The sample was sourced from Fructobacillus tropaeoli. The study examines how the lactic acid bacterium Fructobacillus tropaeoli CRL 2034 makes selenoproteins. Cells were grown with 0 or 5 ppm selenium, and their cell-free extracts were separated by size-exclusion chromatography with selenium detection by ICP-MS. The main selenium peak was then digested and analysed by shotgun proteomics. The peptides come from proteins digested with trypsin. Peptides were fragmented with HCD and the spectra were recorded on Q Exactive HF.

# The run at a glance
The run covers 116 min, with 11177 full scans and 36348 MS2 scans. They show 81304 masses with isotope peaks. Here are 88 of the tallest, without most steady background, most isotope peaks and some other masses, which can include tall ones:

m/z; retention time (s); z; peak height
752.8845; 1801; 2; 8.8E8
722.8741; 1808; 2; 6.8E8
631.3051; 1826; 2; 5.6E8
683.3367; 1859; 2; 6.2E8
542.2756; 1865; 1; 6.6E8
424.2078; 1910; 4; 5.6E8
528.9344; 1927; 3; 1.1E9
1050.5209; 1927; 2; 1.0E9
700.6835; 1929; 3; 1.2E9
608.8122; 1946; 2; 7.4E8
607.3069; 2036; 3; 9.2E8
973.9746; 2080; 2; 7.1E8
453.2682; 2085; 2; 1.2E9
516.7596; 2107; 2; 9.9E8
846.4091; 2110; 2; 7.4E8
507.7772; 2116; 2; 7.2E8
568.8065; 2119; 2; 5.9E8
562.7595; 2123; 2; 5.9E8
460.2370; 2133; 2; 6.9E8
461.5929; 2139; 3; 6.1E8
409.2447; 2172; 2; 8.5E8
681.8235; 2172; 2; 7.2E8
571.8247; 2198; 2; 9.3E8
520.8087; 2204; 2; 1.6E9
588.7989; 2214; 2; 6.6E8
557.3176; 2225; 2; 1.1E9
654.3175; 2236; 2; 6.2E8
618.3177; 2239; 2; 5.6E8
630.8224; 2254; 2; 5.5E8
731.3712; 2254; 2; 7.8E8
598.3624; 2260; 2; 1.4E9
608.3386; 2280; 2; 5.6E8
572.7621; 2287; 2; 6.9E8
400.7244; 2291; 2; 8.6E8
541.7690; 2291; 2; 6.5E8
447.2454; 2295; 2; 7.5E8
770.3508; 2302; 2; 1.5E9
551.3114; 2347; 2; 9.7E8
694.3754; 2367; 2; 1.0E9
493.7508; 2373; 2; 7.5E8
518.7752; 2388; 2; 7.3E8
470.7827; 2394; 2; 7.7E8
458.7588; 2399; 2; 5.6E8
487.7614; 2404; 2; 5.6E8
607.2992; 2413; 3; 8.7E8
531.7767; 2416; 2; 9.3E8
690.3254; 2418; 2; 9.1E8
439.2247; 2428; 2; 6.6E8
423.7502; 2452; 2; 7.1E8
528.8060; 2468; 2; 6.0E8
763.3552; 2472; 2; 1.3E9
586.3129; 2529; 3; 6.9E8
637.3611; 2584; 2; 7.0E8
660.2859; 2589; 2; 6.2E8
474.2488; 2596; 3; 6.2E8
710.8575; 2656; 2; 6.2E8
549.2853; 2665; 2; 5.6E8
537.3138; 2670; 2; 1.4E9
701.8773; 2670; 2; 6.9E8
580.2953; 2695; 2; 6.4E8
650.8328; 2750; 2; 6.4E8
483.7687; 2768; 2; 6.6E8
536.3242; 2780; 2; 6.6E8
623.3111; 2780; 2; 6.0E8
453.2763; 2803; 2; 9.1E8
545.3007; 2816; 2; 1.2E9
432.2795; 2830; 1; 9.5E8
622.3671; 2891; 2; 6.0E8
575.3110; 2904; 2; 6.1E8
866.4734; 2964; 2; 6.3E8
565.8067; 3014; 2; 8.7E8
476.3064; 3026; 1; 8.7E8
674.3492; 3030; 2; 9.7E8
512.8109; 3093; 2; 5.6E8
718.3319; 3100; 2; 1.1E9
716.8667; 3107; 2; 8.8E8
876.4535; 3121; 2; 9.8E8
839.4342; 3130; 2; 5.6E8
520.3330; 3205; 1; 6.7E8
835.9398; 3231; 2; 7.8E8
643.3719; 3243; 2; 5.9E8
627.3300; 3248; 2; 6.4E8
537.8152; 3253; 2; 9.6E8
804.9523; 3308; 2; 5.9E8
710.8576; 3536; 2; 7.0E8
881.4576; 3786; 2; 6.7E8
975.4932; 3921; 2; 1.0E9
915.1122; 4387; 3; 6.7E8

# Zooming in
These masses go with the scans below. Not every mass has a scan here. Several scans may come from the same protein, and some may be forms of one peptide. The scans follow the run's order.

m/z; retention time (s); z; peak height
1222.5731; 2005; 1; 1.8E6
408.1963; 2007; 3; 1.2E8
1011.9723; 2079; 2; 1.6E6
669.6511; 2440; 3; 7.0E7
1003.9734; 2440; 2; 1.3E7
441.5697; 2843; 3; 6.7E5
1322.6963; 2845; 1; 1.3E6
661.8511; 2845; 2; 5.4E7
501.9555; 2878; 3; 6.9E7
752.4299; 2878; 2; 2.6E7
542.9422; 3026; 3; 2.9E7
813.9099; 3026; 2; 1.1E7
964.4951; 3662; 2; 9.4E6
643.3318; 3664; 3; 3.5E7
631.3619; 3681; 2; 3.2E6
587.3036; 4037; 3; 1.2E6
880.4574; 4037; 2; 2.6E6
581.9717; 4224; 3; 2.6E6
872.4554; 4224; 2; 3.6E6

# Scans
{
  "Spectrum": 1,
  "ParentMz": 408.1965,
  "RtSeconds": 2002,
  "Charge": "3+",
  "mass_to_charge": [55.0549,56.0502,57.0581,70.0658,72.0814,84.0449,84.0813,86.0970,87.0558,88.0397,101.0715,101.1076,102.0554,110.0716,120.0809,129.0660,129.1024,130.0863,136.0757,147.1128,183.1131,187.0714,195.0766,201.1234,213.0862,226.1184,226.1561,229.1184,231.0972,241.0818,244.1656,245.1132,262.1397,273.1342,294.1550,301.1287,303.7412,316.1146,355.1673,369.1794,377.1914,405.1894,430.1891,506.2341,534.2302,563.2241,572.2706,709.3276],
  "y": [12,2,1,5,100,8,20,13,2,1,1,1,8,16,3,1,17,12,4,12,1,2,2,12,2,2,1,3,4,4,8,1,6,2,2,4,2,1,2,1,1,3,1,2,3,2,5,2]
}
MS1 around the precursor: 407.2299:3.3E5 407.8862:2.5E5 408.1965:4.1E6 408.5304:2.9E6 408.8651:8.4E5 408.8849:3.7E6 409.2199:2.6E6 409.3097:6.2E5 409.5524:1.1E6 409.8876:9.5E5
Ranked matches:
1. VEEGVHYFDK (prob. 99%)
Peaks accounted for: 72.0814 = immonium V | 84.0449 = immonium E-H2O | 84.0813 = immonium K-NH3 | 88.0397 = immonium D | 101.1076 = immonium K | 102.0554 = immonium E | 110.0716 = immonium H | 120.0809 = immonium F | 129.1024 = y1-H2O | 130.0863 = y1-NH3 | 136.0757 = immonium Y | 147.1128 = y1 | 187.0714 = EG internal | 201.1234 = a2 | 229.1184 = b2 | 245.1132 = y2-NH3 | 262.1397 = y2 | 273.1342 = HY-CO internal | 294.1550 = GVH internal | 301.1287 = HY internal | 316.1146 = EEG internal | 355.1673 = y5^2+ | 563.2241 = HYFD internal | 572.2706 = y4 | 709.3276 = y5

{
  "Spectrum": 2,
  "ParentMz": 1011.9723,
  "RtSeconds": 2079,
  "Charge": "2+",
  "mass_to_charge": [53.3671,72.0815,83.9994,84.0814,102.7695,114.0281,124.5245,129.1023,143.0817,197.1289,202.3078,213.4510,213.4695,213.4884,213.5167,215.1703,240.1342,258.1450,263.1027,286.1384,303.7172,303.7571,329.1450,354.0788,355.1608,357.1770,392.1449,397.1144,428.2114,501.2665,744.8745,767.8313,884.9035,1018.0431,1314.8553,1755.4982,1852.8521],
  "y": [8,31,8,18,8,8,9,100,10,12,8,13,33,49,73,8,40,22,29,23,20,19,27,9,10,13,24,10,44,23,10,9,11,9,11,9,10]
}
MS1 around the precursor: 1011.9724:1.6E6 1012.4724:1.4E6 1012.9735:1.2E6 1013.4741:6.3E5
Ranked matches:
1. FDEKPEESVISNM(ox)PEQK (prob. 60%)
Peaks accounted for: 72.0815 = immonium V | 84.0814 = immonium K-NH3 | 129.1023 = y1-H2O | 258.1450 = y2-NH3 | 263.1027 = b2 | 392.1449 = b3 | 501.2665 = y4

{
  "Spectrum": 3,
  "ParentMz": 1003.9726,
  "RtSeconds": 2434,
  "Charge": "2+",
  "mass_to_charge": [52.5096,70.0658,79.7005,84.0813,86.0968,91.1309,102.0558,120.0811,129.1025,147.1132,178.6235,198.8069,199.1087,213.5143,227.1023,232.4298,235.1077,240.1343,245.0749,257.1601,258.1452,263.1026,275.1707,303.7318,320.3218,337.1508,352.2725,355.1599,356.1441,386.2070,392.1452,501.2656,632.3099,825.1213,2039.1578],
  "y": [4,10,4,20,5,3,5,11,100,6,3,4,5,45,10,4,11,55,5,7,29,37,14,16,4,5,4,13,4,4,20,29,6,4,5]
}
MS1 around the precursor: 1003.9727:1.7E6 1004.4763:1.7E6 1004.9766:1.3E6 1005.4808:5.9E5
Ranked matches:
1. FDEKPEESVISNMPEQK (prob. 90%)
Peaks accounted for: 70.0658 = immonium P | 84.0813 = immonium K-NH3 | 86.0968 = immonium L/I | 102.0558 = immonium E | 120.0811 = immonium F | 129.1025 = y1-H2O | 147.1132 = y1 | 235.1077 = a2 | 257.1601 = y2-H2O | 258.1452 = y2-NH3 | 263.1026 = b2 | 275.1707 = y2 | 337.1508 = PEQ-H2O internal | 355.1599 = PEQ internal | 356.1441 = PEE internal | 386.2070 = y3-H2O | 392.1452 = b3 | 501.2656 = y4 | 632.3099 = y5

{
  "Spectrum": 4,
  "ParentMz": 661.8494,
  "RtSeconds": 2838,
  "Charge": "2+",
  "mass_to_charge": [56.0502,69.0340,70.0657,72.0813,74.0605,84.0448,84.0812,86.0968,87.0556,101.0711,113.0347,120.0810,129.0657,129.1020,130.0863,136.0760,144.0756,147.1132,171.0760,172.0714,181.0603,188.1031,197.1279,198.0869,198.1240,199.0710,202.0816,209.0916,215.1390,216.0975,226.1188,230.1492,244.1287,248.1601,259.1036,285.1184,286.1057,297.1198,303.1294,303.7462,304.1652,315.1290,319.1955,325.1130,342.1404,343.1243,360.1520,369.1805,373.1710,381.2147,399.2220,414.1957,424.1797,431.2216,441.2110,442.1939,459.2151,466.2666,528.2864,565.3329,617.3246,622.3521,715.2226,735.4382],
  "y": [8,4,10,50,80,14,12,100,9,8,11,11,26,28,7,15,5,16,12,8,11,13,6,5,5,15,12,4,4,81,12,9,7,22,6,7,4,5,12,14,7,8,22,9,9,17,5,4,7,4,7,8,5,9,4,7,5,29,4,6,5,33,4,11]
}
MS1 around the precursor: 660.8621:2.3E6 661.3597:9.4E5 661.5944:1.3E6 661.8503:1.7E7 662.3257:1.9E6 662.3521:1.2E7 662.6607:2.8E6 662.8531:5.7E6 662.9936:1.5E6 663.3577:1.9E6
Ranked matches:
1. TNSGVEIGVFATK (prob. 99%)
Peaks accounted for: 72.0813 = immonium V | 74.0605 = a1 | 84.0448 = immonium E-H2O | 84.0812 = immonium K-NH3 | 86.0968 = immonium L/I | 87.0556 = immonium N | 120.0810 = immonium F | 129.1020 = y1-H2O | 130.0863 = y1-NH3 | 147.1132 = y1 | 188.1031 = a2 | 198.0869 = b2-H2O | 199.0710 = b2-NH3 | 202.0816 = NS internal | 216.0975 = b2 | 226.1188 = SGV-H2O internal | 230.1492 = y2-H2O | 244.1287 = SGV internal | 248.1601 = y2 | 259.1036 = NSG internal | 285.1184 = b3-H2O | 286.1057 = b3-NH3 | 303.1294 = b3 | 304.1652 = GVF internal | 319.1955 = y3 | 342.1404 = b4-H2O | 343.1243 = b4-NH3 | 360.1520 = b4 | 373.1710 = SGVE internal | 399.2220 = GVEI internal | 431.2216 = a5 | 441.2110 = b5-H2O | 442.1939 = b5-NH3 | 459.2151 = b5 | 466.2666 = y4 | 565.3329 = y5 | 622.3521 = y6 | 735.4382 = y7

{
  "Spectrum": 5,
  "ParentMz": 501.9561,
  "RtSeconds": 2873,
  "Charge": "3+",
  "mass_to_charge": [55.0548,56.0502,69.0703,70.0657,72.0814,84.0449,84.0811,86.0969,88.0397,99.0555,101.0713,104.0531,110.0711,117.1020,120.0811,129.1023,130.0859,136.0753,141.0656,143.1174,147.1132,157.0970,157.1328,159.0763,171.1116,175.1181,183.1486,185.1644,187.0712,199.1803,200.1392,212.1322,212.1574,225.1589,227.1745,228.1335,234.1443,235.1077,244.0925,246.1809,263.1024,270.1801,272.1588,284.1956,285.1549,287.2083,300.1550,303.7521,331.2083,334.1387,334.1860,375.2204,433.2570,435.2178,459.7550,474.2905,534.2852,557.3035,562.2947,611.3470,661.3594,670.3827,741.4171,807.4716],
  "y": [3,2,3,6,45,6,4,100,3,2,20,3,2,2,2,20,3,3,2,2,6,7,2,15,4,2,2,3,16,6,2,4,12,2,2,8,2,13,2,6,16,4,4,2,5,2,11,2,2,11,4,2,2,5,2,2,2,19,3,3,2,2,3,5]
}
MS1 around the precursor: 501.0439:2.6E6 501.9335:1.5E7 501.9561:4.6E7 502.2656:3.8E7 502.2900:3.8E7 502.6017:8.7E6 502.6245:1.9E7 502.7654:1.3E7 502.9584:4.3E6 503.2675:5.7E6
Ranked matches:
1. DAILGVQPVHVEVK (prob. 99%)
Peaks accounted for: 70.0657 = immonium P | 72.0814 = immonium V | 84.0449 = immonium E-H2O | 84.0811 = immonium K-NH3 | 86.0969 = immonium L/I | 88.0397 = a1 | 101.0713 = immonium Q | 110.0711 = immonium H | 129.1023 = y1-H2O | 130.0859 = y1-NH3 | 143.1174 = LG-CO internal | 147.1132 = y1 | 157.0970 = GV internal | 159.0763 = a2 | 171.1116 = LG internal | 187.0712 = b2 | 199.1803 = IL-CO internal | 200.1392 = VQ-CO internal | 227.1745 = IL internal | 228.1335 = VQ internal | 246.1809 = y2 | 270.1801 = LGV internal | 272.1588 = a3 | 284.1956 = ILG internal | 285.1549 = GVQ internal | 300.1550 = b3 | 334.1860 = PVH internal | 375.2204 = y3 | 433.2570 = PVHV internal | 459.7550 = y8-NH3^2+ | 474.2905 = y4 | 562.2947 = PVHVE internal | 611.3470 = y5 | 807.4716 = y7

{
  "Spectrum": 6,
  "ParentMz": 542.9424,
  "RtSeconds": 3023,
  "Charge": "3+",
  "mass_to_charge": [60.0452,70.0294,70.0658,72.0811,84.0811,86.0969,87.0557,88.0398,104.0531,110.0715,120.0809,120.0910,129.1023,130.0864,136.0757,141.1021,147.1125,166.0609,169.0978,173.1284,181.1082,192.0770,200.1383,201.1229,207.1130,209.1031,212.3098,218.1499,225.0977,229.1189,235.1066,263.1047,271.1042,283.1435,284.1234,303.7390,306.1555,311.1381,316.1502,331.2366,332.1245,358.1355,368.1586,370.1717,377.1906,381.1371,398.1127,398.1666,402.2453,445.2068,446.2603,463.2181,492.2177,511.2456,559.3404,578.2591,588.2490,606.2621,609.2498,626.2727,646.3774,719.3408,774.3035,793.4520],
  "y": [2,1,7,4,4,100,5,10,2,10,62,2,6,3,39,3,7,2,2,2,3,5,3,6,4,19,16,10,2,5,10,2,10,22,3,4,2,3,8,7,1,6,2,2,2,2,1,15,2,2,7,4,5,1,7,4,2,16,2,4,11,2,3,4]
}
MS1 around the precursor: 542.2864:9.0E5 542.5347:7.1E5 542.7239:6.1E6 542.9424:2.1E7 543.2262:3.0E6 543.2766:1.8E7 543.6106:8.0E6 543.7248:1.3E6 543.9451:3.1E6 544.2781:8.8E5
Ranked matches:
1. AHPADNLDFSLDIAK (prob. 99%)
Peaks accounted for: 60.0452 = immonium S | 70.0658 = immonium P | 84.0811 = immonium K-NH3 | 86.0969 = immonium L/I | 87.0557 = immonium N | 88.0398 = immonium D | 110.0715 = immonium H | 120.0809 = immonium F | 129.1023 = y1-H2O | 130.0864 = y1-NH3 | 141.1021 = PA-CO internal | 147.1125 = y1 | 169.0978 = PA internal | 181.1082 = a2 | 200.1383 = y2-H2O | 201.1229 = y2-NH3 | 207.1130 = FS-CO internal | 209.1031 = b2 | 218.1499 = y2 | 229.1189 = LD internal | 235.1066 = FS internal | 263.1047 = DF internal | 284.1234 = PAD internal | 306.1555 = b3 | 316.1502 = SLD internal | 331.2366 = y3 | 377.1906 = b4 | 398.1666 = PADN internal | 446.2603 = y4 | 463.2181 = LDFS internal | 492.2177 = b5 | 559.3404 = y5 | 588.2490 = b6-H2O | 606.2621 = b6 | 626.2727 = PADNLD internal | 646.3774 = y6 | 719.3408 = b7 | 793.4520 = y7

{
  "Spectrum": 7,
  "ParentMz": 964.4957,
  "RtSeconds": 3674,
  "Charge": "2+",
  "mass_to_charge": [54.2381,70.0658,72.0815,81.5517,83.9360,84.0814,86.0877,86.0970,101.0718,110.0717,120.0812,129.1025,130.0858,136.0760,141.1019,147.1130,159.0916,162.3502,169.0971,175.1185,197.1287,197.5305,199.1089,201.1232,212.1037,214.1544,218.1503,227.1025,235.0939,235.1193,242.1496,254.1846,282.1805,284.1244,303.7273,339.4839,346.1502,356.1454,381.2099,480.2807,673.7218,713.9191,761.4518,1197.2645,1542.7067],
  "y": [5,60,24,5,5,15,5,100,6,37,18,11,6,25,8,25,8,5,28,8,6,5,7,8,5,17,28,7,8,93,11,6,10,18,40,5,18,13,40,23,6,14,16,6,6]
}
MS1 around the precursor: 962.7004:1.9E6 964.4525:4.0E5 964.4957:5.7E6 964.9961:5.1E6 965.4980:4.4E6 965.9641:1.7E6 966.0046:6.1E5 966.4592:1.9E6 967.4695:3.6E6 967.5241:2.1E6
Ranked matches:
1. HPEEIDALFDPAIVYAK (prob. 90%)
Peaks accounted for: 70.0658 = immonium P | 72.0815 = immonium V | 84.0814 = immonium K-NH3 | 86.0970 = immonium L/I | 110.0717 = immonium H | 120.0812 = immonium F | 129.1025 = y1-H2O | 130.0858 = y1-NH3 | 136.0760 = immonium Y | 141.1019 = PA-CO internal | 147.1130 = y1 | 169.0971 = PA internal | 199.1089 = PE-CO internal | 201.1232 = y2-NH3 | 218.1503 = y2 | 227.1025 = PE internal | 235.1193 = b2 | 282.1805 = PAI internal | 284.1244 = DPA internal | 346.1502 = b3-H2O | 356.1454 = PEE internal | 381.2099 = y3 | 480.2807 = y4 | 761.4518 = y7

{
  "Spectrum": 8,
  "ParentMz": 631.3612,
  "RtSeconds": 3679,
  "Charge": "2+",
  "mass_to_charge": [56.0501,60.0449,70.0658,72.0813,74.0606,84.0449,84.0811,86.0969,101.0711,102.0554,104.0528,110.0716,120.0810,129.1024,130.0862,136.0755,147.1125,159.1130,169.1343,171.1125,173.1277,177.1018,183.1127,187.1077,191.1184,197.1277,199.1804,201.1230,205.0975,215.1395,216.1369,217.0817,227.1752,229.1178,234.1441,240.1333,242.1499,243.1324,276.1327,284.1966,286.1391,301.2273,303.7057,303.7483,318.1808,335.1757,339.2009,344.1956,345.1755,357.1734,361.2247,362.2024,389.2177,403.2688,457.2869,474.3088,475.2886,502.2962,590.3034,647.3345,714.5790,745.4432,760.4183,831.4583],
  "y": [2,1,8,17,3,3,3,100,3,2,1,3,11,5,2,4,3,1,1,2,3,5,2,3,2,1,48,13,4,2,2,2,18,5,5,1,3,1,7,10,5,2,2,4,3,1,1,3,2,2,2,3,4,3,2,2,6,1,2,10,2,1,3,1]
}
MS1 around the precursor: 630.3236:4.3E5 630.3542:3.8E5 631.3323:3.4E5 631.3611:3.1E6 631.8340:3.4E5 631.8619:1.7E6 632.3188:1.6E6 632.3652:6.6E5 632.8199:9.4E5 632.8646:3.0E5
Ranked matches:
1. LLGFALGDLQSK (prob. 99%)
Peaks accounted for: 60.0449 = immonium S | 84.0449 = immonium Q-NH3 | 84.0811 = immonium K-NH3 | 86.0969 = immonium L/I | 101.0711 = immonium Q | 120.0810 = immonium F | 129.1024 = y1-H2O | 130.0862 = y1-NH3 | 147.1125 = y1 | 171.1125 = LG internal | 177.1018 = GF-CO internal | 199.1804 = a2 | 201.1230 = DL-CO internal | 205.0975 = GF internal | 216.1369 = y2-H2O | 227.1752 = b2 | 229.1178 = DL internal | 234.1441 = y2 | 242.1499 = LQ internal | 276.1327 = GFA internal | 284.1966 = b3 | 286.1391 = LGD internal | 318.1808 = LGF internal | 344.1956 = y3-H2O | 345.1755 = y3-NH3 | 357.1734 = DLQ internal | 362.2024 = y3 | 389.2177 = LGFA internal | 474.3088 = a5 | 475.2886 = y4 | 502.2962 = b5 | 647.3345 = y6 | 760.4183 = y7 | 831.4583 = y8

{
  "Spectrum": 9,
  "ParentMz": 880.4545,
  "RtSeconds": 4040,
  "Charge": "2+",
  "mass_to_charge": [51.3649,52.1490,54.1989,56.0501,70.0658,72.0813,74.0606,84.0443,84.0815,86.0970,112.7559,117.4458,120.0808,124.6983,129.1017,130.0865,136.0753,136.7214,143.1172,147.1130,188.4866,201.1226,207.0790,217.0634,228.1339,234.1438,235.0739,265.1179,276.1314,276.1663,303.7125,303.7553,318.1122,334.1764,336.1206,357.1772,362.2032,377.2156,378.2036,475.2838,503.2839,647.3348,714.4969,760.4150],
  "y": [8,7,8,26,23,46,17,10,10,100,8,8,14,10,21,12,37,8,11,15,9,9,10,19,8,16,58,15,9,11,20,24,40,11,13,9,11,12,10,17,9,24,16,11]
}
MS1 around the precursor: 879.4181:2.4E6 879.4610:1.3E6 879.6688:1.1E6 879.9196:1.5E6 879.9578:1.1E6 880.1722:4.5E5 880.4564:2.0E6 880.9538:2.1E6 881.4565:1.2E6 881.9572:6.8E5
Relative to scan 8, this peptide measures about 498.19 Da heavier. The peaks in common include scan 8's y1, y2, y3, y4, y6 and y7.
Ranked matches:
1. M(ox)STYLLGFALGDLQSK (prob. 99%)
Peaks accounted for: 74.0606 = immonium T | 84.0443 = immonium Q-NH3 | 84.0815 = immonium K-NH3 | 86.0970 = immonium L/I | 120.0808 = immonium F | 129.1017 = y1-H2O | 130.0865 = y1-NH3 | 136.0753 = immonium Y | 147.1130 = y1 | 207.0790 = a2 | 217.0634 = b2-H2O | 234.1438 = y2 | 235.0739 = b2 | 265.1179 = TY internal | 276.1314 = GFA internal | 318.1122 = b3-H2O | 336.1206 = b3 | 357.1772 = DLQ internal | 362.2032 = y3 | 378.2036 = TYL internal | 475.2838 = y4 | 647.3348 = y6 | 760.4150 = y7

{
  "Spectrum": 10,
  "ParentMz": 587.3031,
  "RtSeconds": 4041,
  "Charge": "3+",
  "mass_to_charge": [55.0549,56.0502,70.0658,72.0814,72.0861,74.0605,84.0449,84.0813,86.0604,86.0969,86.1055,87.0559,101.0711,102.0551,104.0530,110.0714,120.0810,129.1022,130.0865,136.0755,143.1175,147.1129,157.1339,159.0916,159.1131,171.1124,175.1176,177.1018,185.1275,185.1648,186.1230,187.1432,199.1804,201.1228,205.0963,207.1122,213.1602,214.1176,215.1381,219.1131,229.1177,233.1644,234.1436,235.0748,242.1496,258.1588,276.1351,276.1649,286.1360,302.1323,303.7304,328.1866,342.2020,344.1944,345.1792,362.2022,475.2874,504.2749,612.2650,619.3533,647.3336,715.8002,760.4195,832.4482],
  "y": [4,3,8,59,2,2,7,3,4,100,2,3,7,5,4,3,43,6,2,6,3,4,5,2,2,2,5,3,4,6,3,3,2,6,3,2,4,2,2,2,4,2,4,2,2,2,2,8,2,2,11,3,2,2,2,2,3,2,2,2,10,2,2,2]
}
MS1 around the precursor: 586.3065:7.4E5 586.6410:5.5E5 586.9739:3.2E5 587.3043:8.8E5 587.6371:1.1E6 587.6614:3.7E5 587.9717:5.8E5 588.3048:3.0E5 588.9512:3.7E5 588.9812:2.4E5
The same neutral mass as scan 9, in a different charge state and at about the same time. Shared peaks include that scan's b2, y1, y2, y3, y4, y6 and y7.
Ranked matches:
1. M(ox)STYLLGFALGDLQSK (prob. 99%)
Peaks accounted for: 74.0605 = y1^2+ | 84.0449 = immonium Q-NH3 | 84.0813 = immonium K-NH3 | 86.0969 = immonium L/I | 101.0711 = immonium Q | 104.0530 = immonium M | 120.0810 = immonium F | 129.1022 = y1-H2O | 130.0865 = y1-NH3 | 136.0755 = immonium Y | 143.1175 = LG-CO internal | 147.1129 = y1 | 157.1339 = AL-CO internal | 171.1124 = LG internal | 177.1018 = GF-CO internal | 185.1275 = AL internal | 201.1228 = DL-CO internal | 205.0963 = GF internal | 219.1131 = FA internal | 229.1177 = DL internal | 234.1436 = y2 | 235.0748 = b2 | 242.1496 = LQ internal | 276.1351 = GFA internal | 344.1944 = y3-H2O | 345.1792 = y3-NH3 | 362.2022 = y3 | 475.2874 = y4 | 612.2650 = b5 | 647.3336 = y6 | 760.4195 = y7

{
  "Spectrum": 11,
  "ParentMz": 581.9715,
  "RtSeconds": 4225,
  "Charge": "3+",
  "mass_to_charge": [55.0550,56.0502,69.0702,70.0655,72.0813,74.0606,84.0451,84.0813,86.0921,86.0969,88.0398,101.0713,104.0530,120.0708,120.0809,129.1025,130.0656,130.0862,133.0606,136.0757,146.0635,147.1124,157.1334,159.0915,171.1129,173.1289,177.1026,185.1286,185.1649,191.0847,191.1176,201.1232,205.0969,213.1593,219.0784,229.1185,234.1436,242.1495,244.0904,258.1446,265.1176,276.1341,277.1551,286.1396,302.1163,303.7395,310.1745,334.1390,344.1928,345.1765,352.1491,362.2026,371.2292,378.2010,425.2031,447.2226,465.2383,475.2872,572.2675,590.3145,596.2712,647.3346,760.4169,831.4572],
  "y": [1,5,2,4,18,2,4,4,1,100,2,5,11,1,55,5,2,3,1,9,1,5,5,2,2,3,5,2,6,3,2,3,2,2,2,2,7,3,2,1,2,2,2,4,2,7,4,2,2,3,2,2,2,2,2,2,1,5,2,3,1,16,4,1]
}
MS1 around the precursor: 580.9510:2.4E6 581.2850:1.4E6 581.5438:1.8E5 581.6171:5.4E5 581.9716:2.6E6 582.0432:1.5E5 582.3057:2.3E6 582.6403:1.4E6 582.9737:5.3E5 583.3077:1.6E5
Compared with scan 10, this peptide measures about 15.99 Da lighter. The peaks in common include that scan's y1, y1^2+, y2, y3, y4, y6 and y7. Moved by the same mass: that scan's b2 to 219.0784, b5 to 596.2712.
Ranked matches:
1. MSTYLLGFALGDLQSK (prob. 99%)
Peaks accounted for: 74.0606 = y1^2+ | 84.0451 = immonium Q-NH3 | 84.0813 = immonium K-NH3 | 86.0969 = immonium L/I | 88.0398 = immonium D | 101.0713 = immonium Q | 104.0530 = immonium M | 120.0809 = immonium F | 129.1025 = y1-H2O | 130.0862 = y1-NH3 | 136.0757 = immonium Y | 147.1124 = y1 | 157.1334 = AL-CO internal | 171.1129 = LG internal | 177.1026 = GF-CO internal | 185.1286 = AL internal | 191.0847 = a2 | 201.1232 = DL-CO internal | 205.0969 = GF internal | 219.0784 = b2 | 229.1185 = DL internal | 234.1436 = y2 | 242.1495 = LQ internal | 265.1176 = TY internal | 276.1341 = GFA internal | 277.1551 = YL internal | 286.1396 = LGD internal | 302.1163 = b3-H2O | 334.1390 = STY-H2O internal | 344.1928 = y3-H2O | 345.1765 = y3-NH3 | 352.1491 = STY internal | 362.2026 = y3 | 378.2010 = TYL internal | 475.2872 = y4 | 590.3145 = y5 | 596.2712 = b5 | 647.3346 = y6 | 760.4169 = y7 | 831.4572 = y8

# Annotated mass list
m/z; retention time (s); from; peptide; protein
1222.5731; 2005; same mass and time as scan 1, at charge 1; VEEGVHYFDK; pepN
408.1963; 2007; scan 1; VEEGVHYFDK; pepN
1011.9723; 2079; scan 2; FDEKPEESVISNM(ox)PEQK (uncertain); pepN, if the peptide is right
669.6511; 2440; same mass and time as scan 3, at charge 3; FDEKPEESVISNMPEQK; pepN
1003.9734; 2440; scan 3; FDEKPEESVISNMPEQK; pepN
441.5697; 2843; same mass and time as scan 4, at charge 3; TNSGVEIGVFATK; pepN
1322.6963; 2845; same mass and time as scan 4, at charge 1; TNSGVEIGVFATK; pepN
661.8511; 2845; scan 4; TNSGVEIGVFATK; pepN
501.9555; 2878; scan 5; DAILGVQPVHVEVK; pepN
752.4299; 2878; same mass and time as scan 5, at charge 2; DAILGVQPVHVEVK; pepN
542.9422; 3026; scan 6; AHPADNLDFSLDIAK; pepN
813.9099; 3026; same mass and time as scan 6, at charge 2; AHPADNLDFSLDIAK; pepN
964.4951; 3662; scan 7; HPEEIDALFDPAIVYAK; pepN
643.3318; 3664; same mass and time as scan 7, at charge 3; HPEEIDALFDPAIVYAK; pepN
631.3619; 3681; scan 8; LLGFALGDLQSK; pepN
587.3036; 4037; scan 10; M(ox)STYLLGFALGDLQSK; pepN
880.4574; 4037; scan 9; M(ox)STYLLGFALGDLQSK; pepN
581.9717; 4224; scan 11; MSTYLLGFALGDLQSK; pepN
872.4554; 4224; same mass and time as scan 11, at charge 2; MSTYLLGFALGDLQSK; pepN

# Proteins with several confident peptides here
- Scans 1, 3, 4, 5, 6, 7, 8, 9, 10 and 11: 8 peptides of Aminopeptidase (pepN, A0A3F3H8L1). These scans cover residues 147-173, 177-192, 196-223 and 348-378 of its 850 residues. Scan 2 may belong here too.